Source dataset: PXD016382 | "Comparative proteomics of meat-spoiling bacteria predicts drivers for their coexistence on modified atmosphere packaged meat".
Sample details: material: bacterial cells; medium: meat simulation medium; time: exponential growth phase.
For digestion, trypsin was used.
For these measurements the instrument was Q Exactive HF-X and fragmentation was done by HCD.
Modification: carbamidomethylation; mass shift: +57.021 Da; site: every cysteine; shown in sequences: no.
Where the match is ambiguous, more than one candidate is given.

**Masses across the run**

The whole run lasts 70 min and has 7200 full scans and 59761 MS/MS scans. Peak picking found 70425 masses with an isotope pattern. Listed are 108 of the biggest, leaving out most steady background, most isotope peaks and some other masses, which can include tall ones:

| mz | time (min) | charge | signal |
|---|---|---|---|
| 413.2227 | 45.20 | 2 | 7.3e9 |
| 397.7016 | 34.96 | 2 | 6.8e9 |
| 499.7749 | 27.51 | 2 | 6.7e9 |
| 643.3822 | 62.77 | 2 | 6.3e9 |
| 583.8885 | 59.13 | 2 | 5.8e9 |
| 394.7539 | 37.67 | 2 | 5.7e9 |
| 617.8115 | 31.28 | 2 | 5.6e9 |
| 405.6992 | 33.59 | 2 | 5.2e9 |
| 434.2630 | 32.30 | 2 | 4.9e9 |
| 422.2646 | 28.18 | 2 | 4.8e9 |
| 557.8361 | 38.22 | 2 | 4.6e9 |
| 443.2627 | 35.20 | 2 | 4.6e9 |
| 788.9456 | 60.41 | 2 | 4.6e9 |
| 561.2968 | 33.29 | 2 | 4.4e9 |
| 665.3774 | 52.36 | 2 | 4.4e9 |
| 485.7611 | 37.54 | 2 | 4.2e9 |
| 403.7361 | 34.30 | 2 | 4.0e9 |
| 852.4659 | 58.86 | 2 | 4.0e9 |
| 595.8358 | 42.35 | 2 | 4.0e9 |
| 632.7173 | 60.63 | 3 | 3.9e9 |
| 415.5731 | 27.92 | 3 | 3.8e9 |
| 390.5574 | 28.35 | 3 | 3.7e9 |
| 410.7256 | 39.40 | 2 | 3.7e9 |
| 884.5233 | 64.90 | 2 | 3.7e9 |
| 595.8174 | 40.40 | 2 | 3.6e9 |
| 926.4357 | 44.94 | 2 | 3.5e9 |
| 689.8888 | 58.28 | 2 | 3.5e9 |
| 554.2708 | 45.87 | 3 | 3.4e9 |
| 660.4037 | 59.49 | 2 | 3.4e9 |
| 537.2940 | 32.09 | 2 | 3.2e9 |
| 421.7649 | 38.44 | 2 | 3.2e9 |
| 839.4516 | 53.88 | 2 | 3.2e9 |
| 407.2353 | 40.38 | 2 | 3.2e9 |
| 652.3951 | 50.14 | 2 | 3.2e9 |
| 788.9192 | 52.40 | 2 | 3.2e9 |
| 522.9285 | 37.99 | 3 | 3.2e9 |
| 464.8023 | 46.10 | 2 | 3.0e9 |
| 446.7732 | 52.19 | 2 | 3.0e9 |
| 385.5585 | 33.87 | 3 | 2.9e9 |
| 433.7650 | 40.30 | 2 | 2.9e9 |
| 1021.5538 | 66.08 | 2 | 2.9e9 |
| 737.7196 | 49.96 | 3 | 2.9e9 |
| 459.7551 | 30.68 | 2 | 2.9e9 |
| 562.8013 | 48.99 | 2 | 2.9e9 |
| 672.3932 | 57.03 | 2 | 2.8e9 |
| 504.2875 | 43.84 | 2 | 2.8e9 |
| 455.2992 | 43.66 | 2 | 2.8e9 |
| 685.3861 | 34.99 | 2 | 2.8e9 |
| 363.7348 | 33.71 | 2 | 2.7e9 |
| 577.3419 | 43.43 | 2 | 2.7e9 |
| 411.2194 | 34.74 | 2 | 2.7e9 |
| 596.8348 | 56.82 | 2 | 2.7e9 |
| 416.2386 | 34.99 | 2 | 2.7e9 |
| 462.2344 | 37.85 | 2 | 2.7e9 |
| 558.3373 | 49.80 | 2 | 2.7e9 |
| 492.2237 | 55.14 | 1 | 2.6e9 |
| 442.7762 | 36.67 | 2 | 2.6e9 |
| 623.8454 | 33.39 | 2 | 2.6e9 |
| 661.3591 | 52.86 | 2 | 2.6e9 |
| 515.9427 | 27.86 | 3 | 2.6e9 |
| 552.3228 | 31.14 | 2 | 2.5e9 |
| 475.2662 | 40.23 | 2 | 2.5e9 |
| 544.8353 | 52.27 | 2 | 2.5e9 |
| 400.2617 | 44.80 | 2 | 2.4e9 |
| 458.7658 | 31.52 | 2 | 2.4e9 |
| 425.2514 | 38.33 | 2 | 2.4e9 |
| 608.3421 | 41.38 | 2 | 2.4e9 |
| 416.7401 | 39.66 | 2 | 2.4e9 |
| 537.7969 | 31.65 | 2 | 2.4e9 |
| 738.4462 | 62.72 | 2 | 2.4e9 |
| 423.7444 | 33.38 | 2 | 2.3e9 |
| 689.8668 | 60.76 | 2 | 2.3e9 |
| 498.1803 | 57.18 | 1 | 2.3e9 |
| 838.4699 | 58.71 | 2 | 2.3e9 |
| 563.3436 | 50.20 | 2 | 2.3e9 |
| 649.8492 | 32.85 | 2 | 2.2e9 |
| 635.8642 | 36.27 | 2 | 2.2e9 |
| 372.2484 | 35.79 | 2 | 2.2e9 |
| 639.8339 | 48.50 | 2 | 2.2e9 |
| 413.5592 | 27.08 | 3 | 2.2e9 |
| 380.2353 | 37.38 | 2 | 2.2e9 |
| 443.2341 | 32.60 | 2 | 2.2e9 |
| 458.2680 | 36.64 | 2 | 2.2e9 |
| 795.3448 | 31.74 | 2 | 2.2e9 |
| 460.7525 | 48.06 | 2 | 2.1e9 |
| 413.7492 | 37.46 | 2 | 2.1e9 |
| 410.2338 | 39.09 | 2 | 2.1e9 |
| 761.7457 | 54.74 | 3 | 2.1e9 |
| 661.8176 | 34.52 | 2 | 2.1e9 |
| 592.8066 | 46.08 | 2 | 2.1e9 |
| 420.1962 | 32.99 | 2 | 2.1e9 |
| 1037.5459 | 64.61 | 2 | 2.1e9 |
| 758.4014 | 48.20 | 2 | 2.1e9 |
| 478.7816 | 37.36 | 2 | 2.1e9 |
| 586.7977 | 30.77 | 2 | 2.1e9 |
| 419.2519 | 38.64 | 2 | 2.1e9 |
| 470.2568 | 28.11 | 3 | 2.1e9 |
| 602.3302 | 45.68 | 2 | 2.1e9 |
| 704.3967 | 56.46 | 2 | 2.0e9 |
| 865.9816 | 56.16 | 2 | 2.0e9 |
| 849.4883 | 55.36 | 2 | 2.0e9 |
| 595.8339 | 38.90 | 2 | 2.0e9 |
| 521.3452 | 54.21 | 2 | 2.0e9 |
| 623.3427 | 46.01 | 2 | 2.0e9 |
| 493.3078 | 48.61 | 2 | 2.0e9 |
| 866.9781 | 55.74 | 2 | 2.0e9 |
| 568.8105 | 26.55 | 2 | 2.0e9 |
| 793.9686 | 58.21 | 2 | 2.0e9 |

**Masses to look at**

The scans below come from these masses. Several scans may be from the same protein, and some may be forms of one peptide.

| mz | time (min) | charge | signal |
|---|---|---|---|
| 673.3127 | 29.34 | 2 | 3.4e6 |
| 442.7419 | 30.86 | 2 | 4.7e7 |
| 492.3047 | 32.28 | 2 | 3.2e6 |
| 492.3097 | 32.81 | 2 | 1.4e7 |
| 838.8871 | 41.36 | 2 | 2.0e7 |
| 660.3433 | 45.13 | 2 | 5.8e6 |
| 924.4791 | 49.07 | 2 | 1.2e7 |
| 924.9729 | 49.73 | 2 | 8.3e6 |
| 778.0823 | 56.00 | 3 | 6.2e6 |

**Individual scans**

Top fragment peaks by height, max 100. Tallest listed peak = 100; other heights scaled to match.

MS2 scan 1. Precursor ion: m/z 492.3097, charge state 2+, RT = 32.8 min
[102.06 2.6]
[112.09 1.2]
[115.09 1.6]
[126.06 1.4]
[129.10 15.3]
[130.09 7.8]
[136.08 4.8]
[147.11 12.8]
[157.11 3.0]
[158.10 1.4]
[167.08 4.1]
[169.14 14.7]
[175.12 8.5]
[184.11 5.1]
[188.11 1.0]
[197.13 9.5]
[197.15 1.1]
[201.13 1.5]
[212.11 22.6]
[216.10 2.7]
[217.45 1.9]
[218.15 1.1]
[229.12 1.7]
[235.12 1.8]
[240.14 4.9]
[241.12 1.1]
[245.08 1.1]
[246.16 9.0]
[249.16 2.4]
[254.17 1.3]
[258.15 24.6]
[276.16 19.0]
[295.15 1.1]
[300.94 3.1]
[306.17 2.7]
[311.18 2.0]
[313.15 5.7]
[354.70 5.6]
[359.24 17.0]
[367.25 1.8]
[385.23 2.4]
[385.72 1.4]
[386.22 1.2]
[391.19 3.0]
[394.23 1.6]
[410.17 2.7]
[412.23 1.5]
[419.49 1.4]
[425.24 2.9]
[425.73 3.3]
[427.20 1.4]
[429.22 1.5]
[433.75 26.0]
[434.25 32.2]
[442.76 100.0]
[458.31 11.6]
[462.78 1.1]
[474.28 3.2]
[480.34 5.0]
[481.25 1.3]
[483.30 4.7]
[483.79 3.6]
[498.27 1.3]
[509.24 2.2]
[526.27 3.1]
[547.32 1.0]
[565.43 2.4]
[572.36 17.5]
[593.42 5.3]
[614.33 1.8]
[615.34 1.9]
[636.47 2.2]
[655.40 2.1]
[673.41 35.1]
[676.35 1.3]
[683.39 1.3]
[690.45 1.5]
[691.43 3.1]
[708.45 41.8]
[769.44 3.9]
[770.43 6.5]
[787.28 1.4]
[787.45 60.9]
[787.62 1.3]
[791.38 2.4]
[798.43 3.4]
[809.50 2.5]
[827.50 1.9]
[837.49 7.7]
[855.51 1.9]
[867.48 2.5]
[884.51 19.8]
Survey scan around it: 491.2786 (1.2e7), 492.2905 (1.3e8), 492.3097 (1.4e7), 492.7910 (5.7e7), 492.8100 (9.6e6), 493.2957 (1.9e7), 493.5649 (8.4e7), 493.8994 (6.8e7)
Peptide: RPILIDEK (45%); RPIIIDEK (45%)
From: Regulatory protein Spx (Redox-active center Transcription regulation) (spxA, A0A1D2KDF5)
Fragment annotation under the best match:
imm. E: 102.06
imm. R-NH3: 112.09
y1-H2O: 129.10
y1-NH3: 130.09
y1: 147.11
b2: 254.17
y2-H2O: 258.15
y2: 276.16
b3: 367.25
y3: 391.19
b4: 480.34
precursor-H2O²⁺: 483.30
a5: 565.43
b5: 593.42
b6-H2O: 690.45
b6-NH3: 691.43
b6: 708.45
a7: 809.50
y7: 827.50
b7: 837.49
Looks chimeric with: VPNTNVIAR [z=2] - y1 175.12, b2 197.13, y2 246.16, b3 311.18, y3 359.24, y4 458.31, b5 526.27, y5 572.36, y6 673.41, y7 787.45, y8 884.51

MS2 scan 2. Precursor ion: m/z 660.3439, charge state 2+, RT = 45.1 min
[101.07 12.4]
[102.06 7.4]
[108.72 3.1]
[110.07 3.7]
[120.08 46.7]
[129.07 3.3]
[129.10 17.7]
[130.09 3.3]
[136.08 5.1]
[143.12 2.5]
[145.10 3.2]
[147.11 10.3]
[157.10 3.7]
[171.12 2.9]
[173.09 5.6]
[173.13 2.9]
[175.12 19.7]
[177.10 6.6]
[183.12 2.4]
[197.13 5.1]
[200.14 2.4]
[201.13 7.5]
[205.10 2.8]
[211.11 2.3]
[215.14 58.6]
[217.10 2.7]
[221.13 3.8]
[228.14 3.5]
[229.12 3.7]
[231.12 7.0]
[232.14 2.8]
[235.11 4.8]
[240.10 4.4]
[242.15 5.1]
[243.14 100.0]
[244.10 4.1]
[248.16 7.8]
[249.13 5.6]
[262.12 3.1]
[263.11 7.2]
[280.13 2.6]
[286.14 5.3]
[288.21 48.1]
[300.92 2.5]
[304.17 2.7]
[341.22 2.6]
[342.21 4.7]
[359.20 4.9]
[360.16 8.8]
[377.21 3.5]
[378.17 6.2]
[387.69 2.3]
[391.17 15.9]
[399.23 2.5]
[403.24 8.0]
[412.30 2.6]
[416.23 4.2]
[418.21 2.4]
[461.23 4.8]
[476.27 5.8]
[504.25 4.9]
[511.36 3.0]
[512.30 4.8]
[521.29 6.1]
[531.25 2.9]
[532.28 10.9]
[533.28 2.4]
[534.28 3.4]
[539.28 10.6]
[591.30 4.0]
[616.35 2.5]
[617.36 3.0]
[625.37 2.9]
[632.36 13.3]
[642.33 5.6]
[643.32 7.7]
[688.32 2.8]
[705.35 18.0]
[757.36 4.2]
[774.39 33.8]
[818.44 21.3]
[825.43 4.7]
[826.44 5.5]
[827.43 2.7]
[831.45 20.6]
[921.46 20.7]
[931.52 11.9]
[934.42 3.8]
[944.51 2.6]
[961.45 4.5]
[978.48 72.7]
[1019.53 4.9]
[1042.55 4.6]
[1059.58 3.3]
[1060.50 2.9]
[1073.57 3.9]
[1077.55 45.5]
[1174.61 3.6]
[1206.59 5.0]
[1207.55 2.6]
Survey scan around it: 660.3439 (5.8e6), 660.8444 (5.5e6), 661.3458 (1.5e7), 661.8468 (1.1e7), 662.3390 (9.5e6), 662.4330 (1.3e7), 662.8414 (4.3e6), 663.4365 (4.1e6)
Peptide: LEVGFNQEDIR (99%)
From: Regulatory protein Spx (Redox-active center Transcription regulation) (spxA, A0A1D2KDF5)
Fragment annotation:
imm. Q: 101.07
imm. E: 102.06
imm. F: 120.08
int(VG-CO): 129.10
int(VG): 157.10
y1: 175.12
int(GF-CO): 177.10
int(EV-CO): 201.13
int(GF): 205.10
int(EV-H2O): 211.11
a2: 215.14
int(EV): 229.12
b2: 243.14
int(FN): 262.12
int(EVG): 286.14
y2: 288.21
int(VGF): 304.17
b3: 342.21
y6²⁺: 387.69
b4: 399.23
y3: 403.24
int(VGFN): 418.21
y7²⁺: 461.23
y4: 532.28
y9²⁺: 539.28
b6-NH3: 643.32
y6-NH3: 757.36
y6: 774.39
y7: 921.46
y8-NH3: 961.45
y8: 978.48
y9: 1077.55
y10: 1206.59

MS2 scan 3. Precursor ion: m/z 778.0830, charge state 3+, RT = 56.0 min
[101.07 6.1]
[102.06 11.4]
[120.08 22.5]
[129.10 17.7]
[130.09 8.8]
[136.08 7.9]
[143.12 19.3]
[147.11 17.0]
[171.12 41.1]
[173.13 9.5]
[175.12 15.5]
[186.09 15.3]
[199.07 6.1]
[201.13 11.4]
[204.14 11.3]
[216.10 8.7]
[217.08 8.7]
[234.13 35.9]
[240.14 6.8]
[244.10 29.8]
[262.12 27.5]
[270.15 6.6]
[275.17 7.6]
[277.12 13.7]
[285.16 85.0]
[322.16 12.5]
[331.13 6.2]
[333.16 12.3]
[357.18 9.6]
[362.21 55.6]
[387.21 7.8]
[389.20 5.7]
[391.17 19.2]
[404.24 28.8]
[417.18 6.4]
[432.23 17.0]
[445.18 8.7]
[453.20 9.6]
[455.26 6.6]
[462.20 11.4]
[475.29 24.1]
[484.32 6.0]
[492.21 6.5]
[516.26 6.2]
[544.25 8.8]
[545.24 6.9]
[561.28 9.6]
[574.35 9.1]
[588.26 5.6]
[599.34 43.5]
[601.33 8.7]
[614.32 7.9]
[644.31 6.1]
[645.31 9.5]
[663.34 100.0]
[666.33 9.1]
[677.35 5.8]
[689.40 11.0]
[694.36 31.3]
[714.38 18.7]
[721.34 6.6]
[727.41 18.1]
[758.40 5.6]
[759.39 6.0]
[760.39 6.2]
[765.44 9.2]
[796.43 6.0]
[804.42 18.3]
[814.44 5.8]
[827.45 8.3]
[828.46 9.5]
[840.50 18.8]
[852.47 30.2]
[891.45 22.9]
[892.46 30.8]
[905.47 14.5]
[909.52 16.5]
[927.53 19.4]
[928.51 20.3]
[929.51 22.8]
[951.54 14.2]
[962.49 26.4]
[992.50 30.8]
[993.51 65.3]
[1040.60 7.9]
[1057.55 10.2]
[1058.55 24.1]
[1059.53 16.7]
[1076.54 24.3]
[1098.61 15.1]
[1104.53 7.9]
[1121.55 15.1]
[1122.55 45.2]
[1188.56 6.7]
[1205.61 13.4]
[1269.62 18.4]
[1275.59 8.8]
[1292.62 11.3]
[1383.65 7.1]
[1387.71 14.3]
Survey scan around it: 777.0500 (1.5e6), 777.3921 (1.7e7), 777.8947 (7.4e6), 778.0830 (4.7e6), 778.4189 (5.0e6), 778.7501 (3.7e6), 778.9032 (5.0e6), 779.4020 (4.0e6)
Peptide: DQLKEILSLSENGTDDVISQK (99%)
From: Regulatory protein Spx (Redox-active center Transcription regulation) (spxA, A0A1D2KDF5)
Fragment annotation:
imm. Q: 101.07
imm. E: 102.06
y1-H2O: 129.10
y1-NH3: 130.09
y1: 147.11
a2: 216.10
b2: 244.10
y2: 275.17
y3: 362.21
y4: 475.29
int(LKEI): 484.32
b5: 614.32
y6: 689.40
b13²⁺: 714.38
b6: 727.41
y7: 804.42
b7: 840.50
y8: 905.47
b8-H2O: 909.52
b8: 927.53
y9: 962.49
b9: 1040.60
y10: 1076.54
y11-NH3: 1188.56
y12-NH3: 1275.59
y12: 1292.62
Looks chimeric with: SADGQFVSGGSILYR [z=2] - y1 175.12, b4 331.13, y7 765.44, y8 852.47, y9 951.54, y10 1098.61

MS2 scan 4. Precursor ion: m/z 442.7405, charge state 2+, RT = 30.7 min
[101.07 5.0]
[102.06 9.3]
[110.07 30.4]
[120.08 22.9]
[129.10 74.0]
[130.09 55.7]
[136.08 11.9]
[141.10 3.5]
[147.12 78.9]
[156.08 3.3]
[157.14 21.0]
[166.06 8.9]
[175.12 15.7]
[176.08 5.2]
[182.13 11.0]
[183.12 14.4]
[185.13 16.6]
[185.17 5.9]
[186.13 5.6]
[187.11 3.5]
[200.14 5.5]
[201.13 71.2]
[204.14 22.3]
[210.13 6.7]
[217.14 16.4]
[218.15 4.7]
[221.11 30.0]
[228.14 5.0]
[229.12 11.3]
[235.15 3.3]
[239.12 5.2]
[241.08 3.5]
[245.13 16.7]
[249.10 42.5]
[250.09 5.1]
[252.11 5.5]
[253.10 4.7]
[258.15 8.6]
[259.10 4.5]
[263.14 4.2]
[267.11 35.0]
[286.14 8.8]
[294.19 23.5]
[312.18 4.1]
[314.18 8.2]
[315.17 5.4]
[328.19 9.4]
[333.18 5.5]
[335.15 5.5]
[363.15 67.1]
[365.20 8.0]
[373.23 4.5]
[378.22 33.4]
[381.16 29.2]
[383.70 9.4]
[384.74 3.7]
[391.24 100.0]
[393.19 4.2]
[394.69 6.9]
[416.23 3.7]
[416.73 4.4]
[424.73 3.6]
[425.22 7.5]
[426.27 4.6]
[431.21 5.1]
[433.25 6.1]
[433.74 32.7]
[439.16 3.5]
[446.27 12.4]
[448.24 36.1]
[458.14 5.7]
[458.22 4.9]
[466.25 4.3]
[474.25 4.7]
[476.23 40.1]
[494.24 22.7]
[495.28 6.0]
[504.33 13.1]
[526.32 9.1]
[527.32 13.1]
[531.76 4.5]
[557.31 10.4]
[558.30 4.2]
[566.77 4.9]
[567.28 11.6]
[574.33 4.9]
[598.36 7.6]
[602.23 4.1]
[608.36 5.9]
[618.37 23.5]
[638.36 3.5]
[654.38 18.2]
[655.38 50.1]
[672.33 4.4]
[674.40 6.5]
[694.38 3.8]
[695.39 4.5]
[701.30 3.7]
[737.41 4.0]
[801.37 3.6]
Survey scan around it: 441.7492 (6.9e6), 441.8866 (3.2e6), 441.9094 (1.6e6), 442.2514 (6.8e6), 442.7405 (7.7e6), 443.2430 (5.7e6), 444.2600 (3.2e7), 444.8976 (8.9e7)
Peptide: EHNIPFK (99%)
From: Regulatory protein Spx (Redox-active center Transcription regulation) (spxA, A0A1D2KDF5)
Fragment annotation:
a1: 102.06
imm. H: 110.07
imm. F: 120.08
y1-H2O: 129.10
y1-NH3: 130.09
y1: 147.12
int(NI-CO): 200.14
int(PF-CO): 217.14
int(NI): 228.14
a2: 239.12
int(PF): 245.13
b2-H2O: 249.10
int(HN): 252.11
b2: 267.11
y2: 294.19
b3-H2O: 363.15
int(HNI): 365.20
y3-H2O: 373.23
y6²⁺: 378.22
b3: 381.16
y3: 391.24
precursor-H2O²⁺: 433.74
a4: 466.25
b4-H2O: 476.23
b4: 494.24
y4: 504.33
y5: 618.37

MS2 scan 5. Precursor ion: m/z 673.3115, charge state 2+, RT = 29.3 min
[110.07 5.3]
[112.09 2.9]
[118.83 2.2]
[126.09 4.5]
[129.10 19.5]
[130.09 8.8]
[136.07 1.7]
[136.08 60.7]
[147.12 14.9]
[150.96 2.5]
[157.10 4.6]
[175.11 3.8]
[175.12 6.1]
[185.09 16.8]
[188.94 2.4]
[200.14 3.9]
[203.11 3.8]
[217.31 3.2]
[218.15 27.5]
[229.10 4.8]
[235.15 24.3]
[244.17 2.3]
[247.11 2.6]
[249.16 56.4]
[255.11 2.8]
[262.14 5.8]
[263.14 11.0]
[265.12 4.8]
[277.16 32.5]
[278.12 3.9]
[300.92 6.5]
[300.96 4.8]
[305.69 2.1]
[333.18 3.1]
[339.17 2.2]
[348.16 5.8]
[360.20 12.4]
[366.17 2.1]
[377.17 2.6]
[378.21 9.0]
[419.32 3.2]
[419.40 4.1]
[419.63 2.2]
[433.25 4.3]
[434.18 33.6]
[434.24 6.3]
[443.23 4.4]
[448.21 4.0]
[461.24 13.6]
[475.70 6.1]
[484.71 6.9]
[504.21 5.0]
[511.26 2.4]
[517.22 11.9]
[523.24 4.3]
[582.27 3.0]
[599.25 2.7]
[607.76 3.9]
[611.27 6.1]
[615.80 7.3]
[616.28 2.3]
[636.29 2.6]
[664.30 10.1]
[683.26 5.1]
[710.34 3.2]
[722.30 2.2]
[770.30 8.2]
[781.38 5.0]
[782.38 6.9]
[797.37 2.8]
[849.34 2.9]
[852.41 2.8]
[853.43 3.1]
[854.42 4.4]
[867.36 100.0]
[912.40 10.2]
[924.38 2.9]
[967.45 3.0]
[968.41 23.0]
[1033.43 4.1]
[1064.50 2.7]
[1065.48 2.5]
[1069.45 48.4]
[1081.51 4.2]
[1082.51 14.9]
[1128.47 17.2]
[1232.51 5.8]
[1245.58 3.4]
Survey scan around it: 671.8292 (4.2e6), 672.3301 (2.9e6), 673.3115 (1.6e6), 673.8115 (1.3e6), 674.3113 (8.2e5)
Peptide: IYTTPSCTSCR (99%)
From: Regulatory protein Spx (Redox-active center Transcription regulation) (spxA, A0A1D2KDF5)
Fragment annotation:
imm. R-NH3: 112.09
imm. Y: 136.08
int(PS-CO): 157.10
int(TT-CO): 175.11
y1: 175.12
int(PS): 185.09
int(TT): 203.11
a2: 249.16
int(YT): 265.12
b2: 277.16
int(YTT-H2O): 348.16
b3-H2O: 360.20
int(YTT): 366.17
b3: 378.21
y7²⁺: 434.18
b4-H2O: 461.24
y8-H2O²⁺: 475.70
y8²⁺: 484.71
y4: 523.24
y10-H2O²⁺: 607.76
precursor-H2O²⁺: 664.30
y5: 683.26
y6: 770.30
y7: 867.36
y8: 968.41
y9: 1069.45

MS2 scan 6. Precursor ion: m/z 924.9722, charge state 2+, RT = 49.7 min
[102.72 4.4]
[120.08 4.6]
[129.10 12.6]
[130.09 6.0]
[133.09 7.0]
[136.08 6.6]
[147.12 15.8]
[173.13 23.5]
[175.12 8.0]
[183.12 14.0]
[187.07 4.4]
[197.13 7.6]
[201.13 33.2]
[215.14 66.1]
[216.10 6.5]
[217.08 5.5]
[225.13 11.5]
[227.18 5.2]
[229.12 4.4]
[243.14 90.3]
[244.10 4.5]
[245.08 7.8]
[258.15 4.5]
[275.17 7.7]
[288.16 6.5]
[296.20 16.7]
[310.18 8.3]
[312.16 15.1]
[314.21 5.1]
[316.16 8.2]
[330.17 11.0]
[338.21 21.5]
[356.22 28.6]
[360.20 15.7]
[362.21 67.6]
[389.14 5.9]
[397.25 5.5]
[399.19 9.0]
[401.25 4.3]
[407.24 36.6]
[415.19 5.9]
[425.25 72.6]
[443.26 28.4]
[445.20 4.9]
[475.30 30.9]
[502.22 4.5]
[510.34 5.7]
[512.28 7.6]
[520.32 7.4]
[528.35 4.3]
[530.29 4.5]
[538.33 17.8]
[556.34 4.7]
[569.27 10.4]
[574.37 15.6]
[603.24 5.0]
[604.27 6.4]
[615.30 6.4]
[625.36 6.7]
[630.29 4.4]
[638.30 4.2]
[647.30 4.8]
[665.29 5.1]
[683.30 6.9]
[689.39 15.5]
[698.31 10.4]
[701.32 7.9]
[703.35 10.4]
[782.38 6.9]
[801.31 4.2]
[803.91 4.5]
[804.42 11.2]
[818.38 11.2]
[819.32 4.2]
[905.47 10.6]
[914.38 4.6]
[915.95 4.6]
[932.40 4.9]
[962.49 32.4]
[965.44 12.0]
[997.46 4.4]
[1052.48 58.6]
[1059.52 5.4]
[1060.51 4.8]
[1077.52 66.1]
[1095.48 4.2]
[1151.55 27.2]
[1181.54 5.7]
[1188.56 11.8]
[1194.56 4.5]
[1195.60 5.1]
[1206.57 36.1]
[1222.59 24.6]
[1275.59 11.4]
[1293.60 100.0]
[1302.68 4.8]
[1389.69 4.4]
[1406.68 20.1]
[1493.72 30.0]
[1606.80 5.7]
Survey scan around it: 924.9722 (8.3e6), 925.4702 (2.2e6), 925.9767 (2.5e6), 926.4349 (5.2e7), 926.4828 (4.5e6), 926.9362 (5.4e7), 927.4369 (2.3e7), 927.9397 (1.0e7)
Against scan 3, the neutral mass is about 483.30 Da lighter. Shared peaks include scan 3's y1, y2, y3, y4, y6, y7, y8 and y9.
Peptide: EILSLSEN[Deamidated]GTDDVISQK (99%)
From: Regulatory protein Spx (Redox-active center Transcription regulation) (spxA, A0A1D2KDF5)
Fragment annotation:
y1-H2O: 129.10
y1-NH3: 130.09
y1: 147.12
int(LS-CO): 173.13
int(LS-H2O): 183.12
int(LS): 201.13
a2: 215.14
int(SQ): 216.10
int(SE): 217.08
b2-H2O: 225.13
int(IL): 227.18
b2: 243.14
int(EN[Deamidated]): 245.08
y2-NH3: 258.15
y2: 275.17
int(SLS): 288.16
int(ILS-H2O): 296.20
int(LSE-H2O): 312.16
int(ILS): 314.21
int(LSE): 330.17
b3-H2O: 338.21
b3: 356.22
y3: 362.21
int(SEN[Deamidated]G): 389.14
int(LSLS): 401.25
b4-H2O: 425.25
b4: 443.26
int(LSEN[Deamidated]): 445.20
y4: 475.30
a5: 528.35
b5-H2O: 538.33
b5: 556.34
y5: 574.37
b6-H2O: 625.36
y12-H2O²⁺: 638.30
y12²⁺: 647.30
y6: 689.39
y15²⁺: 803.91
y7: 804.42
y8: 905.47
y9: 962.49
y10-H2O: 1059.52
y10: 1077.52
y11-H2O: 1188.56
y11: 1206.57
y12-H2O: 1275.59
y12: 1293.60
y13: 1406.68
y14: 1493.72
y15: 1606.80

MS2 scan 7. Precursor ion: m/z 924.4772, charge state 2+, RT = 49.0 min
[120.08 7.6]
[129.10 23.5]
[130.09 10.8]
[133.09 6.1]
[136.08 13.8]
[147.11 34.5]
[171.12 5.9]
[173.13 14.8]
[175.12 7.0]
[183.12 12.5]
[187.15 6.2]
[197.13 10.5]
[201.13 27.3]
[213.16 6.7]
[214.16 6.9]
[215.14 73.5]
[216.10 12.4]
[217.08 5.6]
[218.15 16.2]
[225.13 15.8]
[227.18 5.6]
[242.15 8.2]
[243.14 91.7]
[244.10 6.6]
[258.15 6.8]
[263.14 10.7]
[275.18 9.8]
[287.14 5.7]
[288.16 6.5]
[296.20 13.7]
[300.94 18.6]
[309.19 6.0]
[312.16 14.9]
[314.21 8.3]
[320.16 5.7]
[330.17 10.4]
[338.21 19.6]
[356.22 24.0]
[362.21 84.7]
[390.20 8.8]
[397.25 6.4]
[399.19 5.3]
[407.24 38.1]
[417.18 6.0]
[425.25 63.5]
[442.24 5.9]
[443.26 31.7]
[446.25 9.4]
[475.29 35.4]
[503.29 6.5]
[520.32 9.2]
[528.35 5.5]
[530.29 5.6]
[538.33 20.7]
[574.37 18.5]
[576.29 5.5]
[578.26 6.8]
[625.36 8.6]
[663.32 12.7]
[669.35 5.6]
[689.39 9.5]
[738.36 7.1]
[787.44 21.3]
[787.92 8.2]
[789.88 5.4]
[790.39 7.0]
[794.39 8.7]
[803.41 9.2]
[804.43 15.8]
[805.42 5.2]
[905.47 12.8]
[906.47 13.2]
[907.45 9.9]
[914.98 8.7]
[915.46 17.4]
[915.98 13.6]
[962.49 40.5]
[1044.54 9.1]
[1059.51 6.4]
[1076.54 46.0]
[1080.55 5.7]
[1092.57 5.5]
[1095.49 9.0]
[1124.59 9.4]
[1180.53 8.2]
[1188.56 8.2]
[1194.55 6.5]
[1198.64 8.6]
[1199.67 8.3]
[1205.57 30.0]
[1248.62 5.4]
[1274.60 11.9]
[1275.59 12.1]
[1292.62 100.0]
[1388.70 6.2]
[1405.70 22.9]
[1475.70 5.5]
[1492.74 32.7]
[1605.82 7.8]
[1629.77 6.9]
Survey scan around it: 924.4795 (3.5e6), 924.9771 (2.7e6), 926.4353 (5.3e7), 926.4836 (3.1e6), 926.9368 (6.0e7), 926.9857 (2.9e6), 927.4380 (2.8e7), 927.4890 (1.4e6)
Relative to scan 6, this peptide measures about 0.99 Da lighter. Shared peaks include scan 6's y2, y3, y4, y5, y6, y7, y8 and y9. Moved by the same mass: that scan's y10 to 1076.54, y11 to 1205.57, y12 to 1292.62, y13 to 1405.70, y14 to 1492.74.
Peptide: EILSLSENGTDDVISQK (99%)
From: Regulatory protein Spx (Redox-active center Transcription regulation) (spxA, A0A1D2KDF5)
Fragment annotation:
y1-H2O: 129.10
y1-NH3: 130.09
y1: 147.11
int(LS-CO): 173.13
int(LS-H2O): 183.12
int(LS): 201.13
int(VI): 213.16
a2: 215.14
int(SQ): 216.10
int(SE): 217.08
b2-H2O: 225.13
int(IL): 227.18
b2: 243.14
int(EN): 244.10
y2-NH3: 258.15
y2: 275.18
int(SLS): 288.16
int(ILS-H2O): 296.20
int(LSE-H2O): 312.16
int(ILS): 314.21
int(LSE): 330.17
b3-H2O: 338.21
b3: 356.22
y3: 362.21
b4-H2O: 425.25
b4: 443.26
y4: 475.29
b5-H2O: 538.33
y5: 574.37
b6-H2O: 625.36
y6: 689.39
y14-NH3²⁺: 738.36
y15²⁺: 803.41
y7: 804.43
y8: 905.47
y8 13C: 906.47
precursor-NH3²⁺: 915.98
y9: 962.49
b10: 1044.54
y10-NH3: 1059.51
y10: 1076.54
y11-NH3: 1188.56
y11: 1205.57
y12-H2O: 1274.60
y12-NH3: 1275.59
y12: 1292.62
y13: 1405.70
y14-NH3: 1475.70
y14: 1492.74
y15: 1605.82

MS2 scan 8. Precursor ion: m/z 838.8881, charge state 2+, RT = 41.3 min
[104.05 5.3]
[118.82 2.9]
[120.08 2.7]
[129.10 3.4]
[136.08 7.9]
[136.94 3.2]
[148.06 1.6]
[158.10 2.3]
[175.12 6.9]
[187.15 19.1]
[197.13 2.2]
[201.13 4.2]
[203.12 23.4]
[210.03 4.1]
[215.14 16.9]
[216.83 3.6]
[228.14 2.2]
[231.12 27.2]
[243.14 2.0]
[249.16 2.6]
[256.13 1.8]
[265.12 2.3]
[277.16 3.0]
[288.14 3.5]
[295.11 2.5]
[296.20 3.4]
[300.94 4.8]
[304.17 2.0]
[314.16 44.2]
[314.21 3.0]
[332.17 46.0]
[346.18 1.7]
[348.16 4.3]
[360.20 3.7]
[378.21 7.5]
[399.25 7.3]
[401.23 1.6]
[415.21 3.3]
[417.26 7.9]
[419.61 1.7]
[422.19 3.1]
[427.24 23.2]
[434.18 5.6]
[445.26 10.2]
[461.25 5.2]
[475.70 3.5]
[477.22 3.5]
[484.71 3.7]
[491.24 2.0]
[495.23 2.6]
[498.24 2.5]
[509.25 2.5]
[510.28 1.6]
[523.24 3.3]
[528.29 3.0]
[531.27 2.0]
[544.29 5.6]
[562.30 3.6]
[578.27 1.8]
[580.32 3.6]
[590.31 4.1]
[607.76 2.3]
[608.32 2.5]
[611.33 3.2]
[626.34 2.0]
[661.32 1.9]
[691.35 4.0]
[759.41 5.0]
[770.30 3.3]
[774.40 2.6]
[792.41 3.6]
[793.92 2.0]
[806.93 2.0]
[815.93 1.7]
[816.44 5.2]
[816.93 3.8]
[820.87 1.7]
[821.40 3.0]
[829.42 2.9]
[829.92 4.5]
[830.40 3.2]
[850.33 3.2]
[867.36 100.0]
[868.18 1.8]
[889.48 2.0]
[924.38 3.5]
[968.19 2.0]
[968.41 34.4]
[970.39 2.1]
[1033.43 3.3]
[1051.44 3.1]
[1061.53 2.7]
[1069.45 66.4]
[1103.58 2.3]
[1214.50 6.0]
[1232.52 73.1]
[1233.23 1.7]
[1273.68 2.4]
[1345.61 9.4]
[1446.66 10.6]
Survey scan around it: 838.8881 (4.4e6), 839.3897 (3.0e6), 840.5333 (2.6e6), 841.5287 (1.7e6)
Against scan 5, the neutral mass is about 331.15 Da heavier. Recurring here: scan 5's y1, y4, y6, y7, y7²⁺, y8, y8²⁺ and y9. Moved by the same mass: that scan's b2 to 608.32 (b5 here).
Peptide: MVTIYTTPSCTSCR (99%)
From: Regulatory protein Spx (Redox-active center Transcription regulation) (spxA, A0A1D2KDF5)
Fragment annotation:
imm. M: 104.05
imm. Y: 136.08
y1: 175.12
int(TI-CO): 187.15
int(TI-H2O): 197.13
int(VT): 201.13
a2: 203.12
int(TI): 215.14
b2: 231.12
int(IY-CO): 249.16
int(YT): 265.12
int(IY): 277.16
a3: 304.17
b3-H2O: 314.16
b3: 332.17
int(TIY-H2O): 360.20
int(TIY): 378.21
a4: 417.26
y3: 422.19
b4-H2O: 427.24
y7²⁺: 434.18
b4: 445.26
y8-H2O²⁺: 475.70
y8²⁺: 484.71
y4: 523.24
a5: 580.32
b5-H2O: 590.31
y10-H2O²⁺: 607.76
b5: 608.32
b6-H2O: 691.35
y6: 770.30
b7-H2O: 792.41
y7-NH3: 850.33
y7: 867.36
y8: 968.41
y9-H2O: 1051.44
y9: 1069.45
y10-H2O: 1214.50
y10: 1232.52
y11: 1345.61
y12: 1446.66

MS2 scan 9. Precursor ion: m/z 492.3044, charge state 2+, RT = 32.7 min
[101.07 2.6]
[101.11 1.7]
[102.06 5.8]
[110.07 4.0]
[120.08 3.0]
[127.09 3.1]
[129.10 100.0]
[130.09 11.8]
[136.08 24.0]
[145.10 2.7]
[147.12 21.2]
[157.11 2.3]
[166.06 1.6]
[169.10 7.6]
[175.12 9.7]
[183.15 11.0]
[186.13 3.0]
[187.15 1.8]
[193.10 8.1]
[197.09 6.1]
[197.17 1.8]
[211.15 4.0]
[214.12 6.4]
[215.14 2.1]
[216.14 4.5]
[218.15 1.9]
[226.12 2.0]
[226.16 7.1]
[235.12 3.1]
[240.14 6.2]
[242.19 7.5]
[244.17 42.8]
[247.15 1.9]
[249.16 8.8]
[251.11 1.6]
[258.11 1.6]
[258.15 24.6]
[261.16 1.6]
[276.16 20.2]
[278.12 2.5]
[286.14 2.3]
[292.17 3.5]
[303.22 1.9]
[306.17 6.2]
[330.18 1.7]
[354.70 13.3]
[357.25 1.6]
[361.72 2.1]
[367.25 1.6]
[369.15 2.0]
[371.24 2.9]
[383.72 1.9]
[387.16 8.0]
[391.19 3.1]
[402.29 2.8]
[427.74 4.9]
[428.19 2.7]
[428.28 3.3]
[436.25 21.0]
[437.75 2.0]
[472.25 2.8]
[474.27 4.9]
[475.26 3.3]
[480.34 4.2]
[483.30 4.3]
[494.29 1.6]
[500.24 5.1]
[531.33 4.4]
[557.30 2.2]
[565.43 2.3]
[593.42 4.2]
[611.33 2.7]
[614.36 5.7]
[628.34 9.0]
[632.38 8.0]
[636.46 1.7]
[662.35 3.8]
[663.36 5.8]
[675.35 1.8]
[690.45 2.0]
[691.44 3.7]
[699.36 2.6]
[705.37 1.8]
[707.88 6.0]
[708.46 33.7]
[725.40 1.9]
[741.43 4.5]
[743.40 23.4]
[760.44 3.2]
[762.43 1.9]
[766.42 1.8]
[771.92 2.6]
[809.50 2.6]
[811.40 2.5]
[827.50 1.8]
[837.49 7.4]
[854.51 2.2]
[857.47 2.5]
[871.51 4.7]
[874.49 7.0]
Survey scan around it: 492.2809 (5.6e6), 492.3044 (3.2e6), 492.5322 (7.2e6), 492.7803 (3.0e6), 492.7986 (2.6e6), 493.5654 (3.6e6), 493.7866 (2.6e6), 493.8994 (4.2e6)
Peptide: RPILIDEK (50%); RPIIIDEK (50%)
From: Regulatory protein Spx (Redox-active center Transcription regulation) (spxA, A0A1D2KDF5)
Fragment annotation under the best match:
imm. K: 101.11
imm. E: 102.06
y1-H2O: 129.10
y1-NH3: 130.09
y1: 147.12
y2-H2O: 258.15
y2: 276.16
b3: 367.25
y3: 391.19
b4: 480.34
precursor-H2O²⁺: 483.30
a5: 565.43
b5: 593.42
a7: 809.50
y7: 827.50
b7: 837.49
Looks chimeric with: VNPIKPSNELNQTEVKR [z=4] - y1 175.12, b2 214.12, y2 303.22, y3 402.29, y4 531.33, y5 632.38, y6 760.44, y7 874.49

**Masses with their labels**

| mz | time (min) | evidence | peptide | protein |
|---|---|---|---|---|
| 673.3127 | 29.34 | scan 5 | IYTTPSCTSCR | spxA |
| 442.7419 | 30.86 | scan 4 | EHNIPFK | spxA |
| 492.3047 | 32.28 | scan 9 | RPILIDEK (I or L uncertain) | spxA |
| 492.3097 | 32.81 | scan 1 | RPILIDEK (I or L uncertain) | spxA |
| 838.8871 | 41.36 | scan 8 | MVTIYTTPSCTSCR | spxA |
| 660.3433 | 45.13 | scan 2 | LEVGFNQEDIR | spxA |
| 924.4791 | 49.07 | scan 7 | EILSLSENGTDDVISQK | spxA |
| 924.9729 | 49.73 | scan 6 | EILSLSEN[Deamidated]GTDDVISQK | spxA |
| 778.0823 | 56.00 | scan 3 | DQLKEILSLSENGTDDVISQK | spxA |

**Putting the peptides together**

- Scans 1, 2, 3, 4, 5, 6, 7, 8 and 9: 7 peptides of Regulatory protein Spx (Redox-active center Transcription regulation) (spxA, A0A1D2KDF5). These scans cover residues 1-14, 22-28, 40-60, 92-99 and 101-111 of its 136 residues.